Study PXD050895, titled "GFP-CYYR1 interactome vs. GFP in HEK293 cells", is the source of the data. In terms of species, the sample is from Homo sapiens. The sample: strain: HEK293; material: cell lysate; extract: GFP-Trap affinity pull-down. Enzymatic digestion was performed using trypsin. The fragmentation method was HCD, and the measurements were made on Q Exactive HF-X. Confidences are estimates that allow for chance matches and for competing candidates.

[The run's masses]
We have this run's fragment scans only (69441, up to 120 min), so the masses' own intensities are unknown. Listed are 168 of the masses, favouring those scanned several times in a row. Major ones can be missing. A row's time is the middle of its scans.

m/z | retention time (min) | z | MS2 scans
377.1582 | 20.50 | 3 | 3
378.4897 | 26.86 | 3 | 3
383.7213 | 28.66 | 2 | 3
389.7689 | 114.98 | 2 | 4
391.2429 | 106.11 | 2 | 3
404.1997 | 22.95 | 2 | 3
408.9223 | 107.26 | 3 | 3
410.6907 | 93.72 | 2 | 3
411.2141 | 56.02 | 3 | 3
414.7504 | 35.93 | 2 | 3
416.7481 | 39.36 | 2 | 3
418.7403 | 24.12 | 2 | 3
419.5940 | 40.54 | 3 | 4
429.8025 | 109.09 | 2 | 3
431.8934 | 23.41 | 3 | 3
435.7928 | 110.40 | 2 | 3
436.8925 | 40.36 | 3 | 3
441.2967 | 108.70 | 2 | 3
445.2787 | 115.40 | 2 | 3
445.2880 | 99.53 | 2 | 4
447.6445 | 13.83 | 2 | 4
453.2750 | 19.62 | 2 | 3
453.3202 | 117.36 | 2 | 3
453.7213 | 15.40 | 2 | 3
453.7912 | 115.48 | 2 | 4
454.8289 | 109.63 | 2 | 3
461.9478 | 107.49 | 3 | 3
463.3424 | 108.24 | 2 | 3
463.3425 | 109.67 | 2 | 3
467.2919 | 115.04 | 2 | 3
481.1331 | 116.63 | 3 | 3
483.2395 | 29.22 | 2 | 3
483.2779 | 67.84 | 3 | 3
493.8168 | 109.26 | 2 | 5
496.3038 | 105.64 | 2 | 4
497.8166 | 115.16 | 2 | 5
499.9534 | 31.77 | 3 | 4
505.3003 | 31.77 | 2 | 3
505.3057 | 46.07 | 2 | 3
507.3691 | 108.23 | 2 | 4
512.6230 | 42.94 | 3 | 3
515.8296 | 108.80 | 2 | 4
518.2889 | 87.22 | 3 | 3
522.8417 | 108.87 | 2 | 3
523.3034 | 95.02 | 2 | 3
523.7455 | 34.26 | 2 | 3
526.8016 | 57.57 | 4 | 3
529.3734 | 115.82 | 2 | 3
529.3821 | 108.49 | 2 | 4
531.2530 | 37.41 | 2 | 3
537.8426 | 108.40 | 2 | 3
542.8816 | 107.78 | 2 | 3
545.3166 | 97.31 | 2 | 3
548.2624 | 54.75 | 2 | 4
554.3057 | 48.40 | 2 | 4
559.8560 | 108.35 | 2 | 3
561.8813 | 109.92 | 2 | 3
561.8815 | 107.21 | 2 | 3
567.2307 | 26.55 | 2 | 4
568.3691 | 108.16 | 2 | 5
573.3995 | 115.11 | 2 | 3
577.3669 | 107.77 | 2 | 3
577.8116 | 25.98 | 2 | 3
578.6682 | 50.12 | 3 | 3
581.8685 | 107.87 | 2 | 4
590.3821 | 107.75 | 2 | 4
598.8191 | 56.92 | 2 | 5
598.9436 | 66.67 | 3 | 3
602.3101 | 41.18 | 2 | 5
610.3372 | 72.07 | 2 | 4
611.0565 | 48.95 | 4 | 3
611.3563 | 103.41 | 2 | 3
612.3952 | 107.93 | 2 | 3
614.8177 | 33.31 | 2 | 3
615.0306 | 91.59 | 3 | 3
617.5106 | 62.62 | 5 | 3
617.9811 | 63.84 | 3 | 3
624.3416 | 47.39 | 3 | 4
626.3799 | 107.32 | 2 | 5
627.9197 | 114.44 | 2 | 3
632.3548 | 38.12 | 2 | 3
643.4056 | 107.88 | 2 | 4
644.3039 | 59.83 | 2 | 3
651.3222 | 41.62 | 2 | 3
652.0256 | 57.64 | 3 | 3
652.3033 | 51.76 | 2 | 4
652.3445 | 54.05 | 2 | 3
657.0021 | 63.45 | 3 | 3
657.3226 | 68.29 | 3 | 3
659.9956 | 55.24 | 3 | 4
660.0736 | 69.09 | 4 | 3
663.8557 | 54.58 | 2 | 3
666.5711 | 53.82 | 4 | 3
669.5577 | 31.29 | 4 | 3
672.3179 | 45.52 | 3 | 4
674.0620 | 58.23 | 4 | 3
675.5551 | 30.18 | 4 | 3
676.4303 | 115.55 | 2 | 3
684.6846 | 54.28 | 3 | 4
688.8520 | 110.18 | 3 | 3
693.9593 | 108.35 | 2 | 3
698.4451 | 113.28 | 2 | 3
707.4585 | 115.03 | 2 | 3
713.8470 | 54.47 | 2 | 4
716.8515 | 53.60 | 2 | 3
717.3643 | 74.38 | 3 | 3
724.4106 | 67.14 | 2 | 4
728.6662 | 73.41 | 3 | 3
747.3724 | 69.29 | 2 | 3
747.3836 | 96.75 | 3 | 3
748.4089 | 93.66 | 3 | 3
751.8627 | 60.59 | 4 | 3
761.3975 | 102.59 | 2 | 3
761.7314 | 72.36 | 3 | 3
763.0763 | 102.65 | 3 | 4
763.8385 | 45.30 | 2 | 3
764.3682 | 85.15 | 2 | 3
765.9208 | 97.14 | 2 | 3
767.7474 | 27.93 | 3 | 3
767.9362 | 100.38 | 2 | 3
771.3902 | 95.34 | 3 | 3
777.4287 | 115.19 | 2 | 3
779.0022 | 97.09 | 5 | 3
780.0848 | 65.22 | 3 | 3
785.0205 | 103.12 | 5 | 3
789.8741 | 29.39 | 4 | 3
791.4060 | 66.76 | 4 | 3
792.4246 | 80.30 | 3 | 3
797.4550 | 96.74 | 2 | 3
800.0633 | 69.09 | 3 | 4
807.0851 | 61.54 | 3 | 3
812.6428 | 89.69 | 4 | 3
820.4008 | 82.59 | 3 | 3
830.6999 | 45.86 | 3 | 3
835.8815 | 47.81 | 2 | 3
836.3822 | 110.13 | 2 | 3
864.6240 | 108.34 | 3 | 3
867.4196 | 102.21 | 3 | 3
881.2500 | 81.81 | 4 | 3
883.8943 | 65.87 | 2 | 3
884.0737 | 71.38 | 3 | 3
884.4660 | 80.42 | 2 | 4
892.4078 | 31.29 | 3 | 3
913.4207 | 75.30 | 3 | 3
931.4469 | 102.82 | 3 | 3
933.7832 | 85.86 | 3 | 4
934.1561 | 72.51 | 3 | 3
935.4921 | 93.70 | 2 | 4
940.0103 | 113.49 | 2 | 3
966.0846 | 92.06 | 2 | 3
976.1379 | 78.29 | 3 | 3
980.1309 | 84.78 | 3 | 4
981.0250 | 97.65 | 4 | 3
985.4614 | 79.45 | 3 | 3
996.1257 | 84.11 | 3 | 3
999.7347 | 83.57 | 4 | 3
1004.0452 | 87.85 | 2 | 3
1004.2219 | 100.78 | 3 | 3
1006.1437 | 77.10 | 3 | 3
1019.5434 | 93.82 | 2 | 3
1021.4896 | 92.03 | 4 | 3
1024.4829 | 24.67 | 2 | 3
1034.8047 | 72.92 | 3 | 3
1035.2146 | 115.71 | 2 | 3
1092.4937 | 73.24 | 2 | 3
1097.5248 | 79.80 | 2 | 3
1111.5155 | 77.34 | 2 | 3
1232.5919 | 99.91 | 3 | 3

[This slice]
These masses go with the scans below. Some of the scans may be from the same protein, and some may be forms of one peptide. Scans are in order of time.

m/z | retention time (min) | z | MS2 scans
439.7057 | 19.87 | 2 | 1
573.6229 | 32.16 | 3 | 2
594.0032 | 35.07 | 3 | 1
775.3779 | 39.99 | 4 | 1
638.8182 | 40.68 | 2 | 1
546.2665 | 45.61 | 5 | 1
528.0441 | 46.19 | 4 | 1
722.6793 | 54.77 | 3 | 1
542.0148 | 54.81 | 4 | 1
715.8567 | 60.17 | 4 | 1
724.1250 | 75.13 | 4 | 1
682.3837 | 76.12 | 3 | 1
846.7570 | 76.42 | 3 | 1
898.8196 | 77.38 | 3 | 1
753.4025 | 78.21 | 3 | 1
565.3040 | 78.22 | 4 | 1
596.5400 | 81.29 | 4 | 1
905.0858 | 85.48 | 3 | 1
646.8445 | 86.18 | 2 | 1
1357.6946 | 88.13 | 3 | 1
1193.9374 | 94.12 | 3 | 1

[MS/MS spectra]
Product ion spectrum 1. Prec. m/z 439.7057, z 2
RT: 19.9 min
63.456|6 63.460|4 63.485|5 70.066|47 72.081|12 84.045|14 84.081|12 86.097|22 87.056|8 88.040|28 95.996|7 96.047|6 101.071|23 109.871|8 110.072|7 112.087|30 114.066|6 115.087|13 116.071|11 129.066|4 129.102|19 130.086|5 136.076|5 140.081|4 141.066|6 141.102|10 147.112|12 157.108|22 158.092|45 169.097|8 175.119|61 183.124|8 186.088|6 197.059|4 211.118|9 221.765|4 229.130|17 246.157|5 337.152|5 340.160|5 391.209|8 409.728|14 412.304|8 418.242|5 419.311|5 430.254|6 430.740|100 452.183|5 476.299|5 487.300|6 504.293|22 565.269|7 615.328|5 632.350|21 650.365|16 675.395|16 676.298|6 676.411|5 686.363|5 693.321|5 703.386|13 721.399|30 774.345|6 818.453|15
Ranking:
1. NAQLDCSK	90%
From: Methionine adenosyltransferase 2 subunit beta (MAT2B, Q9NZL9)
Ion assignments: 158.09 [a2], 88.04 [D immonium], 101.07 [Q immonium], 86.10 [L/I immonium], 129.10 [y1-18], 84.05 [Q-17 immonium], 147.11 [y1], 84.08 [K-17 immonium], 87.06 [a1], 565.27 [y5], 676.30 [y6-17], 186.09 [b2], 130.09 [y1-17], 337.15 [y3], 452.18 [y4], 693.32 [y6]

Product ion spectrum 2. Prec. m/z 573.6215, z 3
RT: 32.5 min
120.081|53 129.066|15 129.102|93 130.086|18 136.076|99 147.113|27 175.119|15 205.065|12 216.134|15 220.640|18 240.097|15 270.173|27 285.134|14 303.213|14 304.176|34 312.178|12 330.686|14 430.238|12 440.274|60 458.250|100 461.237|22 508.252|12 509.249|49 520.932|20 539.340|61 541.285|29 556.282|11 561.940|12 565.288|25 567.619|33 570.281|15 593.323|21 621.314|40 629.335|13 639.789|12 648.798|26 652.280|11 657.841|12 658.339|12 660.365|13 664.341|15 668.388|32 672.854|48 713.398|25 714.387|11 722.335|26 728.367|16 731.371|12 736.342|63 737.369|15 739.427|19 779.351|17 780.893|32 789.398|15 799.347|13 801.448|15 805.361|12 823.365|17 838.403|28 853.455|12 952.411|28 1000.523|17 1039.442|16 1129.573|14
Ranking:
1. EQFHQFLEAKGQEK	90%
From: tRNA-dihydrouridine(47) synthase [NAD(P)(+)]-like (DUS3L, Q96G46)
Ion assignments: 129.10 [y1-18], 120.08 [F immonium], 567.62 [p-18^3+], 147.11 [y1], 461.24 [y4], 130.09 [y1-17], 789.40 [y7], 240.10 [b2-18], 330.69 [y6^2+], 660.37 [y6], 799.35 [b6-18], 658.34 [y11^2+ iso1], 657.84 [y11^2+], 731.37 [y12^2+], 652.28 [b5-18]

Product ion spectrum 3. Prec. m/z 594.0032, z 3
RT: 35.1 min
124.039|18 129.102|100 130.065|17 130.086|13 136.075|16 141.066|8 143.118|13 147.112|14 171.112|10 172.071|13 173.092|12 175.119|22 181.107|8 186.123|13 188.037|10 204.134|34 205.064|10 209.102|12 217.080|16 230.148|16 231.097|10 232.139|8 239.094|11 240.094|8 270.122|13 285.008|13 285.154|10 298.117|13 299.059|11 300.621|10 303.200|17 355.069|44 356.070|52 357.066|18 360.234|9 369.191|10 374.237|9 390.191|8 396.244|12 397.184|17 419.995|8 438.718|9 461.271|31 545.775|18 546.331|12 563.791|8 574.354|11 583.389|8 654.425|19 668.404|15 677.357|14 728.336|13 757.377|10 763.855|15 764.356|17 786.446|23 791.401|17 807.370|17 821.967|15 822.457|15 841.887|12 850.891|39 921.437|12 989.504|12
Ranking:
1. HAEGRVEPIHAVVLPR	90%
From: Zinc finger CCCH-type with G patch domain-containing protein (ZGPAT, Q8N5A5)
Ion assignments: 786.45 [y14^2+], 175.12 [y1], 654.43 [y6], 821.97 [y15^2+], 396.24 [y7^2+], 209.10 [b2], 989.50 [b9], 438.72 [b8^2+], 563.79 [b10^2+], 390.19 [b7^2+], 181.11 [a2], 583.39 [y5]

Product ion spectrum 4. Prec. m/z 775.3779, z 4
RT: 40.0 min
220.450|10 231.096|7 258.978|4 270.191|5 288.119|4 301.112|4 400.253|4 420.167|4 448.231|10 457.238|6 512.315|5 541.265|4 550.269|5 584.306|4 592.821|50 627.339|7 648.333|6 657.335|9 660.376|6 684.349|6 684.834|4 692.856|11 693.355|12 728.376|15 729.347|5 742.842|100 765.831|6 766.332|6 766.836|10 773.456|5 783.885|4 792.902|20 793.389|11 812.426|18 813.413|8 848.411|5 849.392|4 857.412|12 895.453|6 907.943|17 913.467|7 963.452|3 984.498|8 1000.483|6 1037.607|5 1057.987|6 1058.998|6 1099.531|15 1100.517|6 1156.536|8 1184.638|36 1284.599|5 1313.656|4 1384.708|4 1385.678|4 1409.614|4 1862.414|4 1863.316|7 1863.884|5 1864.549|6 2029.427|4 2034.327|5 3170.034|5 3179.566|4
Ranking:
1. IRLEDGQTADGQTEEAAEPGEQLQTQKR	99%
From: tRNA-dihydrouridine(47) synthase [NAD(P)(+)]-like (DUS3L, Q96G46)
Ion assignments: 592.82 [y10^2+], 1184.64 [y10], 792.90 [y14^2+], 812.43 [b7], 907.94 [y16^2+], 728.38 [y13^2+], 1099.53 [b10], 693.36 [y12^2+ iso1], 857.41 [y15^2+], 692.86 [y12^2+], 448.23 [b8-18^2+], 657.34 [y11^2+], 984.50 [b9], 1156.54 [b11], 913.47 [b8], 231.10 [int TE], 627.34 [b5], 457.24 [b8^2+], 684.35 [y12-17^2+], 648.33 [y11-18^2+], 895.45 [b8-18], 1057.99 [y19^2+], 660.38 [y5], 1000.48 [y18^2+], 1284.60 [b12], 729.35 [y20^3+], 773.46 [y6], 550.27 [b10^2+], 270.19 [b2], 848.41 [y15-18^2+], 512.32 [b4], 1313.66 [y11], 288.12 [int TAD], 301.11 [int DGQ], 1385.68 [b13], 684.83 [b13-17^2+], 1384.71 [y12], 584.31 [y10-17^2+], 783.89 [y14-18^2+], 849.39 [b16-17^2+], 541.27 [b10-18^2+], 963.45 [y17-17^2+]

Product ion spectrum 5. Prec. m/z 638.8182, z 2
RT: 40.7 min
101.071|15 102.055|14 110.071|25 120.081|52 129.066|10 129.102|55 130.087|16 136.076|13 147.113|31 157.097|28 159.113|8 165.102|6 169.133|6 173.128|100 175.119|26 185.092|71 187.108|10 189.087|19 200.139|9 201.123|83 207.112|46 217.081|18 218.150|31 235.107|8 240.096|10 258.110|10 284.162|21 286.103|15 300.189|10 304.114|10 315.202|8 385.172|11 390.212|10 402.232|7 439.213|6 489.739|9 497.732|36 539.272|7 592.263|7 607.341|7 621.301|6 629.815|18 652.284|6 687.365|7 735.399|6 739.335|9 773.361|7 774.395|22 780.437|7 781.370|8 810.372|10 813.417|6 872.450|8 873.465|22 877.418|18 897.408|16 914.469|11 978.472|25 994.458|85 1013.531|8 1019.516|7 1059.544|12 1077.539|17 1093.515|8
Ranking:
1. EQFHQFLEAK	99%
From: tRNA-dihydrouridine(47) synthase [NAD(P)(+)]-like (DUS3L, Q96G46)
Ion assignments: 201.12 [y2-17], 129.10 [y1-18], 120.08 [F immonium], 147.11 [y1], 218.15 [y2], 110.07 [H immonium], 629.82 [p-18^2+], 130.09 [y1-17], 101.07 [Q immonium], 102.06 [a1], 258.11 [b2], 240.10 [b2-18], 200.14 [y2-18], 872.45 [y7], 1019.52 [y8], 607.34 [y5], 652.28 [b5-18], 735.40 [y6]
Likely interfering peptide: SPVPSAFSDQSR (2+, m/z 639.31): 175.12 [y1], 185.09 [b2], 592.26 [y5], 739.34 [y6], 810.37 [y7], 994.46 [y9], 1093.52 [y10]

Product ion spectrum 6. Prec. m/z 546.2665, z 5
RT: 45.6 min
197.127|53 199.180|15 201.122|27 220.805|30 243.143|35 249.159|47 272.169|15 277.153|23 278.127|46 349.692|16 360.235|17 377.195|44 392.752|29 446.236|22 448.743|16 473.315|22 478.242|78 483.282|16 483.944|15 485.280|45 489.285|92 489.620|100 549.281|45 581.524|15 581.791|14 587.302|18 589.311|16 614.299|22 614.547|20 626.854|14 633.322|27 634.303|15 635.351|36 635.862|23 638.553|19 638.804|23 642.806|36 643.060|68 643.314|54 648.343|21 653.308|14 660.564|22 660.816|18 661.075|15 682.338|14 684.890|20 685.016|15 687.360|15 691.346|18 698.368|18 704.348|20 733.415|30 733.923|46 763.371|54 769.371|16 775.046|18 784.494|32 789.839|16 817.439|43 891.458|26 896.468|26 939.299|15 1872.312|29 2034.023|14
Ranking:
1. SANMDHWQQRFPTHVKDVATVCR as its M+1 isotope	90%
From: Methionine adenosyltransferase 2 subunit beta (MAT2B, Q9NZL9)
Ion assignments: 478.24 [y4], 763.37 [y7], 278.13 [y2], 549.28 [y5], 377.20 [y3], 891.46 [y8], 446.24 [y8^2+], 648.34 [y6], 775.05 [y19^3+]

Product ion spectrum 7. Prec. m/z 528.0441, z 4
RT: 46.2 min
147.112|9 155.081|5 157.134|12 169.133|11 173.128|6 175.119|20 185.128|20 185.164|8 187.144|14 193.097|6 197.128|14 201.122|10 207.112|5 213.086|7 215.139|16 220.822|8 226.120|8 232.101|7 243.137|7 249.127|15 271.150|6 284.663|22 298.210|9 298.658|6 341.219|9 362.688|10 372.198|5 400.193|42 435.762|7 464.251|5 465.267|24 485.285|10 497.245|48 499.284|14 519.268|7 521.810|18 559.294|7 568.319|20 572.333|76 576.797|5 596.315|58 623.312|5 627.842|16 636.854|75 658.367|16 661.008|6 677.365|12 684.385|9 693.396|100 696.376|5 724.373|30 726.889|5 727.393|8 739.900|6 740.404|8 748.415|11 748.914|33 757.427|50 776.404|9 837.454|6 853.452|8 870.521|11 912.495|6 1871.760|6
Ranking:
1. NREPVQLETLSIRGNNIR	99%
From: Small nuclear ribonucleoprotein Sm D1 (SNRPD1, P62314)
Ion assignments: 693.40 [y12^2+], 572.33 [y10^2+], 636.85 [y11^2+], 596.32 [b5], 757.43 [y13^2+], 497.25 [b4], 400.19 [b3], 748.91 [y13-17^2+], 724.37 [b6], 465.27 [y8^2+], 175.12 [y1], 568.32 [a5], 521.81 [y9^2+], 627.84 [y11-18^2+], 215.14 [int TL], 249.13 [b4^2+], 187.14 [int TL-28], 197.13 [int PV], 748.42 [y13-18^2+], 169.13 [int PV-28], 201.12 [int LS], 362.69 [b6^2+], 341.22 [int VQL], 684.39 [y12-18^2+], 173.13 [int LS-28], 271.15 [b2], 298.66 [b5^2+], 912.50 [y8-17], 837.45 [b7], 696.38 [a6], 372.20 [a3]

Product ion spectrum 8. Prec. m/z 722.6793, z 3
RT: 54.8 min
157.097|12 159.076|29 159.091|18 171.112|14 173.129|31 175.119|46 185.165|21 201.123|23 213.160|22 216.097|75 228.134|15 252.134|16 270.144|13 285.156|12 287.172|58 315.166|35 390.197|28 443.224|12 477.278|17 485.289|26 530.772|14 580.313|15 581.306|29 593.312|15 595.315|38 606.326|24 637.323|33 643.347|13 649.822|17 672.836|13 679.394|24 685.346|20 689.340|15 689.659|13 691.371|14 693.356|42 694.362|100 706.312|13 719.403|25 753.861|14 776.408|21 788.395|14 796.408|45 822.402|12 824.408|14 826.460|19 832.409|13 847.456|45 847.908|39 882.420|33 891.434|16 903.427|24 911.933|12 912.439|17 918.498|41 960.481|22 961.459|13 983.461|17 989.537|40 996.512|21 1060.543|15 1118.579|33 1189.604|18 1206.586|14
Ranking:
1. VTSEELHYFVQ(+0.98)NHFTSAR	30%
From: Cytochrome b-c1 complex subunit 2, mitochondrial (UQCRC2, P22695), if the peptide is right
Ion assignments: 175.12 [y1], 173.13 [a2], 581.31 [y5], 201.12 [b2], 983.46 [y16^2+], 530.77 [y9^2+], 270.14 [b3-18], 832.41 [y7], 689.66 [y17^3+], 961.46 [y8]

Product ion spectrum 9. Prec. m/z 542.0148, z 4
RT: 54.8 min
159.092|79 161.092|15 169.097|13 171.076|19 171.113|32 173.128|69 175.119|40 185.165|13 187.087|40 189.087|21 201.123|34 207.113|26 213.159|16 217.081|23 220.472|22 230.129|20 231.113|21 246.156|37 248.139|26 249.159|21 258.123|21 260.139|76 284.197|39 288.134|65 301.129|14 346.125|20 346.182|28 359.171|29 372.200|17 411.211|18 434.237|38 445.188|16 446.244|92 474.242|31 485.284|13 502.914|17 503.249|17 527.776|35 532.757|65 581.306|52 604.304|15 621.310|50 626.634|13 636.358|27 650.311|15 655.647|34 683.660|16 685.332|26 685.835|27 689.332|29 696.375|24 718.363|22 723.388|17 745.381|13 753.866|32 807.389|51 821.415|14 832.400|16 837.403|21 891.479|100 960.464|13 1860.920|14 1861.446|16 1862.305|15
Ranking:
1. VTSEELHYFVQNHFTSAR	99%
From: Cytochrome b-c1 complex subunit 2, mitochondrial (UQCRC2, P22695)
Ion assignments: 173.13 [a2], 581.31 [y5], 175.12 [y1], 434.24 [y4], 246.16 [y2], 655.65 [y16^3+], 201.12 [b2], 753.87 [y12^2+], 689.33 [y17^3+], 685.84 [y11^2+ iso1], 685.33 [y11^2+], 718.36 [y6], 346.13 [int SEE], 503.25 [y12^3+ iso1], 502.91 [y12^3+], 832.40 [y7], 960.46 [y8], 626.63 [y15^3+]

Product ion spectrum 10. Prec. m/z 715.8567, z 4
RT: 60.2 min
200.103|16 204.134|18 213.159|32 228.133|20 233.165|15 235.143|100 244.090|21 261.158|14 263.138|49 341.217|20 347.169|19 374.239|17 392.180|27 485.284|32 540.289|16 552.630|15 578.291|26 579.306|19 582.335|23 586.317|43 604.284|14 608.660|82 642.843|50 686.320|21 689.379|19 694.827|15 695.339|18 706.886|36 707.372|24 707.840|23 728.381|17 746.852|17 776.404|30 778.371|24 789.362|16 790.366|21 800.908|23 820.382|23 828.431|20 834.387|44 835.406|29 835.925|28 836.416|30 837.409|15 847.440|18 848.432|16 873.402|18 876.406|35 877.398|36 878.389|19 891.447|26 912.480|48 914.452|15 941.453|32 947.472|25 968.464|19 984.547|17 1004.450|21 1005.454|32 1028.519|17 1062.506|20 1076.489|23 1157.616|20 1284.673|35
Ranking:
1. MAAERGAFIDQSQSLNIHIAEPNYGK	90%
From: Ribonucleoside-diphosphate reductase large subunit (RRM1, P23921)
Ion assignments: 834.39 [b8], 835.93 [y15^2+], 891.45 [y8], 578.29 [y5], 947.47 [b9], 778.37 [y7], 1062.51 [b10], 204.13 [y2], 1028.52 [y9], 746.85 [b14^2+], 728.38 [y13^2+]
Likely interfering peptide: YVELFLNSTAGASGGAYEHR (3+, m/z 714.68): 263.14 [b2], 392.18 [b3], 604.28 [y4], 789.36 [y7], 1004.45 [y10]

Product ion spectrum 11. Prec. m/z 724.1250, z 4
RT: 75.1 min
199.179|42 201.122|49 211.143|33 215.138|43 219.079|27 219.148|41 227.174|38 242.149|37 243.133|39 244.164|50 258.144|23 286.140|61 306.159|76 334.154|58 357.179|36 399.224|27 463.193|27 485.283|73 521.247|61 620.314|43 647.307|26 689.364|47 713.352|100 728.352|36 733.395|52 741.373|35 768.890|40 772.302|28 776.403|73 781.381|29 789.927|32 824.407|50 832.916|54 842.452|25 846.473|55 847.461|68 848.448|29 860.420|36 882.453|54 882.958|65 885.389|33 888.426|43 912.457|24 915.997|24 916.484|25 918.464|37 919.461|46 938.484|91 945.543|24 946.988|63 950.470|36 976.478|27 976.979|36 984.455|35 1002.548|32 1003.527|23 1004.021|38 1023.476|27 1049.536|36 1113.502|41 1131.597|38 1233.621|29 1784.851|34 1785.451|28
Ranking:
1. LQQELEFLEVQEEYIKDEQKNLK	90%
From: 26S proteasome regulatory subunit 6B (PSMC4, P43686)
Ion assignments: 938.48 [y15-17^2+], 882.96 [y14^2+ iso1], 946.99 [y15^2+], 832.92 [y13^2+], 882.45 [y14^2+], 824.41 [y13-17^2+], 888.43 [b7], 768.89 [y12^2+], 1004.02 [y16^2+ iso1], 242.15 [b2], 741.37 [b6], 1002.55 [y8], 1003.53 [y16^2+]
Likely interfering peptide: SDIGEVILVGGMTR (2+, m/z 723.88): 521.25 [y5], 620.31 [y6], 733.40 [y7], 945.54 [y9]

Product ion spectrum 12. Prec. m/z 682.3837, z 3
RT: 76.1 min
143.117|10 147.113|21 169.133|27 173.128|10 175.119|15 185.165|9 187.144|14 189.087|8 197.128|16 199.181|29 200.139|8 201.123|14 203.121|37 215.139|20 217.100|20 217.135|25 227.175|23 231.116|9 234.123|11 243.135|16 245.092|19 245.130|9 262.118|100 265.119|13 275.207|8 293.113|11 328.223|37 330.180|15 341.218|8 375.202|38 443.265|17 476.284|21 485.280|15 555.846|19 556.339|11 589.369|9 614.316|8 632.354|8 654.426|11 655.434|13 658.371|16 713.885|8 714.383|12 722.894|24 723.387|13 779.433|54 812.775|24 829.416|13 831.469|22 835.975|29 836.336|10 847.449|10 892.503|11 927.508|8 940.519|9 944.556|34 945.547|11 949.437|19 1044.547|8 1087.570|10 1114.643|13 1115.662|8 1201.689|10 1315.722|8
Ranking:
1. FNLLLENSGILNQISNKK	99%
From: Uncharacterized protein C5orf34 (C5orf34, Q96MH7)
Ion assignments: 262.12 [b2], 779.43 [y14^2+], 375.20 [b3], 944.56 [y8], 199.18 [int LL-28], 835.98 [y15^2+], 722.89 [y13^2+], 227.18 [int LL], 831.47 [y7], 147.11 [y1], 476.28 [y4], 215.14 [int LE-28], 245.09 [b2-17], 243.14 [int LE], 658.37 [y12^2+], 330.18 [int SNK], 201.12 [int IS], 1114.64 [y10], 714.38 [y13-17^2+], 234.12 [a2], 892.50 [y16^2+], 1201.69 [y11], 173.13 [int IS-28], 940.52 [y17-18^2+], 589.37 [y5], 1315.72 [y12], 713.89 [y13-18^2+], 341.22 [int NLL], 275.21 [y2]

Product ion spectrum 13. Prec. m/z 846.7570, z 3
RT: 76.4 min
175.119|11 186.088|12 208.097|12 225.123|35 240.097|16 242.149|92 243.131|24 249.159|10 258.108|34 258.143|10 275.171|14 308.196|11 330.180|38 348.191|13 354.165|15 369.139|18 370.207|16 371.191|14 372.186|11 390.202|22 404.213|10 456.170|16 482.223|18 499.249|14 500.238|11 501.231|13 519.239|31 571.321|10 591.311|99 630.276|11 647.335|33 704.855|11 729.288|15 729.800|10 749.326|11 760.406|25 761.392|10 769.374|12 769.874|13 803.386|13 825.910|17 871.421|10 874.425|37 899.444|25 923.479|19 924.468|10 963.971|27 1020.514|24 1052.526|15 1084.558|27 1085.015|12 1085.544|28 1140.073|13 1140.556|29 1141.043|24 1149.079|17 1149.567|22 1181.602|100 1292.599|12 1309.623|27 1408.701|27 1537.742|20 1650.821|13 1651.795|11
Against scan 11, this peptide measures about 355.22 Da lighter. Recurring here: that scan's b2. Shifted by that mass, divided by the ion's charge: that scan's y8 to 647.34 (y5 here), y14^2+ to 704.86 (y11^2+ here), y15^2+ to 769.37 (y12^2+ here), y16^2+ to 825.91 (y13^2+ here).
Ranking:
1. LQQELEFLEVQEEYIKDEQK	99%
From: 26S proteasome regulatory subunit 6B (PSMC4, P43686)
Ion assignments: 242.15 [b2], 225.12 [b2-17], 258.11 [int QE], 647.34 [y5], 519.24 [y4], 1140.56 [y18-17^2+], 963.97 [y15^2+], 1408.70 [y11], 1309.62 [y10], 760.41 [y6], 899.44 [y14^2+], 1020.51 [y16^2+], 390.20 [int LEF], 1537.74 [y12], 923.48 [y7], 482.22 [b4-17], 825.91 [y13^2+], 1149.08 [y18^2+], 240.10 [int QE-18], 370.21 [b3], 1052.53 [y8], 275.17 [y2], 371.19 [int QEL], 499.25 [b4], 769.87 [y12^2+ iso1], 501.23 [y4-18], 1650.82 [y13], 1140.07 [y18-18^2+], 769.37 [y12^2+], 1085.02 [y17^2+], 1292.60 [y10-17], 704.86 [y11^2+], 871.42 [b7-17], 404.21 [y3], 258.14 [y2-17]

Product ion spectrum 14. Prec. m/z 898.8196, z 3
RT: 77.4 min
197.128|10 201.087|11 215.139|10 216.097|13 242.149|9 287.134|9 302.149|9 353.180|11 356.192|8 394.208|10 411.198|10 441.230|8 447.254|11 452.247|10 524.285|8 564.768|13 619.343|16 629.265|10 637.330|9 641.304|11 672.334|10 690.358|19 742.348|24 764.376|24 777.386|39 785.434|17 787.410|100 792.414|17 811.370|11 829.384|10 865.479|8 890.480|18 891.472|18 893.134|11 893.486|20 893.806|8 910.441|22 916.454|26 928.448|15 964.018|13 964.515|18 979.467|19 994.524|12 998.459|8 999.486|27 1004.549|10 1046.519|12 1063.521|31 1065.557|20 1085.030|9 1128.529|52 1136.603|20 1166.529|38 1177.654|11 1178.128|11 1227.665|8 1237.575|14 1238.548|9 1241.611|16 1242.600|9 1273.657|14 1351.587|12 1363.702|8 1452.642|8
Ranking:
1. QLNVNAKPFVPNVHAAEFVPSFLR	90%
From: Isoform 2 of Eukaryotic peptide chain release factor GTP-binding subunit ERF3A (GSPT1, P15170-2) (or a close relative)
Ion assignments: 1065.56 [y9], 1136.60 [y10], 964.52 [y17^2+ iso1], 792.41 [y14^2+], 619.34 [y5], 1273.66 [y11], 964.02 [y17^2+], 994.52 [y8], 893.13 [p-17^3+], 242.15 [b2], 637.33 [y11^2+], 356.19 [b3], 524.29 [y9-18^2+], 865.48 [b8]
Likely interfering peptide: AYHEQLSVAEITNACFEPANQMVK (3+, m/z 898.43): 629.27 [b5], 690.36 [y6], 742.35 [b6], 787.41 [y7], 928.45 [b8], 999.49 [b9], 1063.52 [y9], 1128.53 [b10], 1166.53 [y10], 1241.61 [b11], 1452.64 [y13]

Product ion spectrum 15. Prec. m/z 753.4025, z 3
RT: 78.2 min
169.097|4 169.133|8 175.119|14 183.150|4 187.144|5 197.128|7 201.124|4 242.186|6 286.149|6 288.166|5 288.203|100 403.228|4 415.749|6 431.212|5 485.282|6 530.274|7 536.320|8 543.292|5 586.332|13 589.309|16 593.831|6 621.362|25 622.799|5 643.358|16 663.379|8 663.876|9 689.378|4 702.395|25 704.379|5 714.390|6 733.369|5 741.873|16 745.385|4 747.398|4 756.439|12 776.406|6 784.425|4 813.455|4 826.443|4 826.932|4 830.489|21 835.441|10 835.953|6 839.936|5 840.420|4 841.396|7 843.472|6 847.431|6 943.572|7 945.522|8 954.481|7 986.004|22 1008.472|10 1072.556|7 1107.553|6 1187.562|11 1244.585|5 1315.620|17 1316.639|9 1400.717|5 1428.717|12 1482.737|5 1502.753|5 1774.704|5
Ranking:
1. REPFLLSGGDDGALKIWDLR	99%
From: Glutamate-rich WD repeat-containing protein 1 (GRWD1, Q9BQ67)
Ion assignments: 288.20 [y2], 702.40 [y5], 986.00 [b18^2+], 830.49 [y6], 1315.62 [b13], 589.31 [y4], 643.36 [b5], 175.12 [y1], 756.44 [b6], 1428.72 [b14], 1187.56 [b11], 835.44 [b16^2+], 536.32 [y9^2+], 1072.56 [b10], 530.27 [b4], 943.57 [y7], 242.19 [int LK], 286.15 [b2], 843.47 [b7], 415.75 [y6^2+], 593.83 [y10^2+], 1244.59 [b12], 1502.75 [y14], 622.80 [b12^2+], 1400.72 [a14], 543.29 [int KIWD], 747.40 [p-18^3+], 826.44 [b7-17], 201.12 [int LS], 826.93 [b16-17^2+], 813.46 [y6-17], 403.23 [y3]

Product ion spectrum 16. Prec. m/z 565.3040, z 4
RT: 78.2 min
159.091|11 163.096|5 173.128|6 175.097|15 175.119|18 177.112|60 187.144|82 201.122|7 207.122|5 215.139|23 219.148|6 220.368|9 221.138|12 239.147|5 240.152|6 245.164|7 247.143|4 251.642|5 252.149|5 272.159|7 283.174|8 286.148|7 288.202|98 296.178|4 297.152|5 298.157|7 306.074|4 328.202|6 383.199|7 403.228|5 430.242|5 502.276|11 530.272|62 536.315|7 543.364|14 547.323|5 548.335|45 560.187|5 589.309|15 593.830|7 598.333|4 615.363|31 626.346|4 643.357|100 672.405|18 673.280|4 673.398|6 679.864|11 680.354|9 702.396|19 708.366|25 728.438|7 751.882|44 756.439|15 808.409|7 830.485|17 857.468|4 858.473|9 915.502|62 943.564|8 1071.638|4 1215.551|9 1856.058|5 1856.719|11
Same neutral mass as scan 15, in a different charge state and at about the same time. Recurring here: that scan's y2, y3, y4, y5, y6, y7, y9^2+ and y10^2+.
Ranking:
1. REPFLLSGGDDGALKIWDLR	99%
From: Glutamate-rich WD repeat-containing protein 1 (GRWD1, Q9BQ67)
Ion assignments: 643.36 [b5], 288.20 [y2], 530.27 [b4], 751.88 [y14^2+], 615.36 [a5], 708.37 [y13^2+], 702.40 [y5], 175.12 [y1], 830.49 [y6], 756.44 [b6], 589.31 [y4], 159.09 [W immonium], 502.28 [a4], 679.86 [y12^2+], 943.56 [y7], 201.12 [int LS], 728.44 [a6], 536.32 [y9^2+], 286.15 [b2], 383.20 [b3], 593.83 [y10^2+], 173.13 [int LS-28], 403.23 [y3], 1071.64 [y9]

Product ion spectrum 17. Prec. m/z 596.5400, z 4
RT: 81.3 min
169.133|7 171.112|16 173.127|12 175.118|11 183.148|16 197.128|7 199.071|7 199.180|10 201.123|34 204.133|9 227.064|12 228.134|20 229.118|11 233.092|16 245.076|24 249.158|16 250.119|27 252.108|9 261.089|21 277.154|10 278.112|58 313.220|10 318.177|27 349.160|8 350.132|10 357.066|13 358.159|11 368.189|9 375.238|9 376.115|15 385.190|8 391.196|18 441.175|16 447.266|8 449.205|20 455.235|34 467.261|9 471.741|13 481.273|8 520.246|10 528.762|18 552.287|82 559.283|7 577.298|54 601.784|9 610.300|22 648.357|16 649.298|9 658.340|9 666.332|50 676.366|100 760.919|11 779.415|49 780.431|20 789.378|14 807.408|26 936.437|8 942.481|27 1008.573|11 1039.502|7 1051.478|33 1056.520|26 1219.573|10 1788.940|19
Ranking:
1. KVFSDVMEDLYNYINPHNGK	99%
From: Ribonucleoside-diphosphate reductase large subunit (RRM1, P23921)
Ion assignments: 676.37 [b6], 552.29 [y5], 278.11 [int YN], 577.30 [b5], 666.33 [y6], 779.42 [y7], 201.12 [int DL-28], 455.24 [y4], 1051.48 [b9], 250.12 [int YN-28], 318.18 [y3], 942.48 [y8], 807.41 [b7], 1056.52 [y9], 245.08 [int ED], 610.30 [y10^2+], 261.09 [int ME], 228.13 [int IN], 449.21 [int VFSD], 391.20 [int LYN], 528.76 [y9^2+], 441.18 [int YNY], 249.16 [int LY-28], 376.12 [int MED], 471.74 [y8^2+], 227.06 [int ED-18], 358.16 [int EDL], 229.12 [int DL], 350.13 [int FSD], 520.25 [y9-17^2+], 1219.57 [y10], 277.15 [int LY], 204.13 [y2], 601.78 [y10-17^2+], 375.24 [b3], 252.11 [int HN], 649.30 [y6-17], 349.16 [int NPH], 936.44 [b8], 559.28 [b5-18], 1039.50 [y9-17]

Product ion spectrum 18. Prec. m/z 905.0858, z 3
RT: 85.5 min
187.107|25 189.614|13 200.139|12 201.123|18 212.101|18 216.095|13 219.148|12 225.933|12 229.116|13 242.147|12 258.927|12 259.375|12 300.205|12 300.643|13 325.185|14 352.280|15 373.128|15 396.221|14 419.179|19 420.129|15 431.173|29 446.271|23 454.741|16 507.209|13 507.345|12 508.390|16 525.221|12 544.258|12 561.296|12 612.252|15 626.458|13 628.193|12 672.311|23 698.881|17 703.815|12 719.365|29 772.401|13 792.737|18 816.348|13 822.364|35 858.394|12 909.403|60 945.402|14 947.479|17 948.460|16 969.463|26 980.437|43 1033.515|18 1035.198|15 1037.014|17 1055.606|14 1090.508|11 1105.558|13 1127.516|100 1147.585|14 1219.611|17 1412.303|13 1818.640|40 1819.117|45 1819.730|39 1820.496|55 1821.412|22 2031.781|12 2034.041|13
Ranking:
1. SVEDLQWSPTENTVFASCSADASIR	99%
From: Glutamate-rich WD repeat-containing protein 1 (GRWD1, Q9BQ67)
Ion assignments: 1127.52 [y11], 909.40 [y9], 980.44 [y10], 822.36 [y8], 719.37 [y7], 431.17 [b4], 187.11 [b2], 672.31 [b6], 446.27 [y4], 544.26 [b5], 561.30 [y5], 858.39 [b7]

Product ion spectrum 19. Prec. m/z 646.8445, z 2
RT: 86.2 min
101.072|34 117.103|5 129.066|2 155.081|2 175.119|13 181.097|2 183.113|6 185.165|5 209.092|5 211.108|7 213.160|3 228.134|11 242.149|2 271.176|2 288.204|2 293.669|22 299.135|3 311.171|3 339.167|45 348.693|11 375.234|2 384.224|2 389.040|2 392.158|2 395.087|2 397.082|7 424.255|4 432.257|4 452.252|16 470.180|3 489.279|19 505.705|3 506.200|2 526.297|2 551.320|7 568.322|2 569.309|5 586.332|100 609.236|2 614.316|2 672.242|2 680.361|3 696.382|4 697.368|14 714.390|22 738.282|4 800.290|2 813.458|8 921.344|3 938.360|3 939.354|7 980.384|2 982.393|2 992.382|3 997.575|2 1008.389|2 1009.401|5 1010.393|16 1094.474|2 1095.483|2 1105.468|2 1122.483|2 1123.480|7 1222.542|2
Ranking: no reliable match

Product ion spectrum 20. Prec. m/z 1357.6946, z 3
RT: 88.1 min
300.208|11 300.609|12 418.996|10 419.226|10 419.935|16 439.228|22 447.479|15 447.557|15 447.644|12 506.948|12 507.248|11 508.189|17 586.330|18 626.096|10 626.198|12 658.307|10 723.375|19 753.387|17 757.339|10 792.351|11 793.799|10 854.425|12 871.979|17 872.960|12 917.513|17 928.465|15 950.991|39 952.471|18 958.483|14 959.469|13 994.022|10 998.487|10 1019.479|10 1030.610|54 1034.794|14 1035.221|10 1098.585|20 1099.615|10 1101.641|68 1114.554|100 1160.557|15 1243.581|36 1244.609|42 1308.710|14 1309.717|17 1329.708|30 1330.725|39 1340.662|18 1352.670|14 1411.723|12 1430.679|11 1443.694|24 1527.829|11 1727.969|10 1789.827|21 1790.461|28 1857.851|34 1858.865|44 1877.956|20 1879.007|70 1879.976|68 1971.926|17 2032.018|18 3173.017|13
Ranking:
1. YGIRNSLLIAPMPTASTAQILGNNESIEPYTSNIYTR as its M+2 isotope	50%
2. YGIRNSLLIAPMPTASTAQILGN(+0.98)NESIEPYTSNIYTR as its M+1 isotope	15%
3. YGIRNSLLIAPMPTASTAQILGNN(+0.98)ESIEPYTSNIYTR as its M+1 isotope	15%
4. YGIRNSLLIAPMPTASTAQ(+0.98)ILGNNESIEPYTSNIYTR as its M+1 isotope	5%
Either deamidation, or the instrument picked a heavier isotope.
From: Ribonucleoside-diphosphate reductase large subunit (RRM1, P23921)
Ion assignments (first sequence): 1114.55 [y9], 1101.64 [b10], 1030.61 [b9], 1858.87 [y16 iso1], 1243.58 [y10], 1857.85 [y16], 1443.69 [y12], 439.23 [y3], 753.39 [y6], 917.51 [b8], 854.43 [y7], 1527.83 [b14]

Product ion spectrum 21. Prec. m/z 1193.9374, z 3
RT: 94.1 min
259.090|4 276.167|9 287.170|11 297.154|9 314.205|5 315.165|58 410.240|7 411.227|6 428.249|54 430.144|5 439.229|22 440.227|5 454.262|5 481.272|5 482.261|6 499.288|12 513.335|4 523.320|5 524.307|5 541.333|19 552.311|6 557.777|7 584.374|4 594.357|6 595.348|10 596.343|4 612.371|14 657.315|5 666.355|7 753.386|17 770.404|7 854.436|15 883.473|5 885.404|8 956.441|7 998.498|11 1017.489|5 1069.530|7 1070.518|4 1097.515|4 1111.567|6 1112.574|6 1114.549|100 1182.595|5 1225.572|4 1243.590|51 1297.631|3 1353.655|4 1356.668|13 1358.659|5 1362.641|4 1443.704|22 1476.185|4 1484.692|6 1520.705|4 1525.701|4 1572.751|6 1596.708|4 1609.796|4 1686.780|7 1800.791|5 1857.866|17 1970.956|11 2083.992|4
Ranking:
1. NSLLIAPMPTASTAQILGNNESIEPYTSNIYTR	99%
From: Ribonucleoside-diphosphate reductase large subunit (RRM1, P23921)
Ion assignments: 1114.55 [y9], 315.17 [b3], 428.25 [b4], 1243.59 [y10], 439.23 [y3], 1443.70 [y12], 541.33 [b5], 753.39 [y6], 1857.87 [y16], 854.44 [y7], 612.37 [b6], 1356.67 [y11], 1970.96 [y17], 287.17 [a3], 595.35 [b6-17], 297.15 [b3-18], 276.17 [y2], 666.36 [y5], 557.78 [y9^2+], 1686.78 [y14], 410.24 [b4-18], 1572.75 [y13], 411.23 [b4-17], 552.31 [y4], 594.36 [b6-18], 1017.49 [y8], 523.32 [b5-18], 314.21 [int SLL], 524.31 [b5-17], 584.37 [a6], 1097.52 [y9-17], 1476.19 [y27-17^2+], 1225.57 [y10-18], 513.34 [a5]

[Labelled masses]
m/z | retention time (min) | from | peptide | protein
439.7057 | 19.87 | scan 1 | NAQLDCSK | MAT2B
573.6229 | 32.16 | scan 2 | EQFHQFLEAKGQEK | DUS3L
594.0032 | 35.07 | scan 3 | HAEGRVEPIHAVVLPR | ZGPAT
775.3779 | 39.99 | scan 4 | IRLEDGQTADGQTEEAAEPGEQLQTQKR | DUS3L
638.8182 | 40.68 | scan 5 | EQFHQFLEAK | DUS3L
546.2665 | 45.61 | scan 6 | SANMDHWQQRFPTHVKDVATVCR as its M+1 isotope | MAT2B
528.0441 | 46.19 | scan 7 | NREPVQLETLSIRGNNIR | SNRPD1
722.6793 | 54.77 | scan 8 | VTSEELHYFVQ(+0.98)NHFTSAR (only a guess) | UQCRC2, if the peptide is right
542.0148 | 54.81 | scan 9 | VTSEELHYFVQNHFTSAR | UQCRC2
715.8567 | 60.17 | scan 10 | MAAERGAFIDQSQSLNIHIAEPNYGK | RRM1
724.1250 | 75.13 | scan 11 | LQQELEFLEVQEEYIKDEQKNLK | PSMC4
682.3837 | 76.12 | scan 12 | FNLLLENSGILNQISNKK | C5orf34
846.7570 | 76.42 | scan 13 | LQQELEFLEVQEEYIKDEQK | PSMC4
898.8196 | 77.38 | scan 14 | QLNVNAKPFVPNVHAAEFVPSFLR | GSPT1 (or a close relative)
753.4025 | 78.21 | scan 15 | REPFLLSGGDDGALKIWDLR | GRWD1
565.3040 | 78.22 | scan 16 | REPFLLSGGDDGALKIWDLR | GRWD1
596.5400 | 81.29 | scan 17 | KVFSDVMEDLYNYINPHNGK | RRM1
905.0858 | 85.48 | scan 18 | SVEDLQWSPTENTVFASCSADASIR | GRWD1
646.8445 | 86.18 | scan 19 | unknown | -
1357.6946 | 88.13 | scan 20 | YGIRNSLLIAPMPTASTAQILGNNESIEPYTSNIYTR as its M+2 isotope (uncertain) | RRM1
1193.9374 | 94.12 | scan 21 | NSLLIAPMPTASTAQILGNNESIEPYTSNIYTR | RRM1

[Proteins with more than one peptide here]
- Scans 1 and 6: 2 peptides of Methionine adenosyltransferase 2 subunit beta (MAT2B, Q9NZL9). These scans cover residues 210-232 and 292-299 of its 334 residues.
- Scans 2, 4 and 5: 3 peptides of tRNA-dihydrouridine(47) synthase [NAD(P)(+)]-like (DUS3L, Q96G46). These scans cover residues 39-52 and 75-102 of its 650 residues.
- Scans 10, 17, 20 and 21: 4 peptides of Ribonucleoside-diphosphate reductase large subunit (RRM1, P23921). These scans cover residues 92-111, 591-627 and 694-719 of its 792 residues.
- Scans 11 and 13: 2 peptides of 26S proteasome regulatory subunit 6B (PSMC4, P43686). These scans cover residues 47-69 of its 418 residues.
- Scans 15, 16 and 18: 2 peptides of Glutamate-rich WD repeat-containing protein 1 (GRWD1, Q9BQ67). These scans cover residues 263-287 and 319-338 of its 446 residues.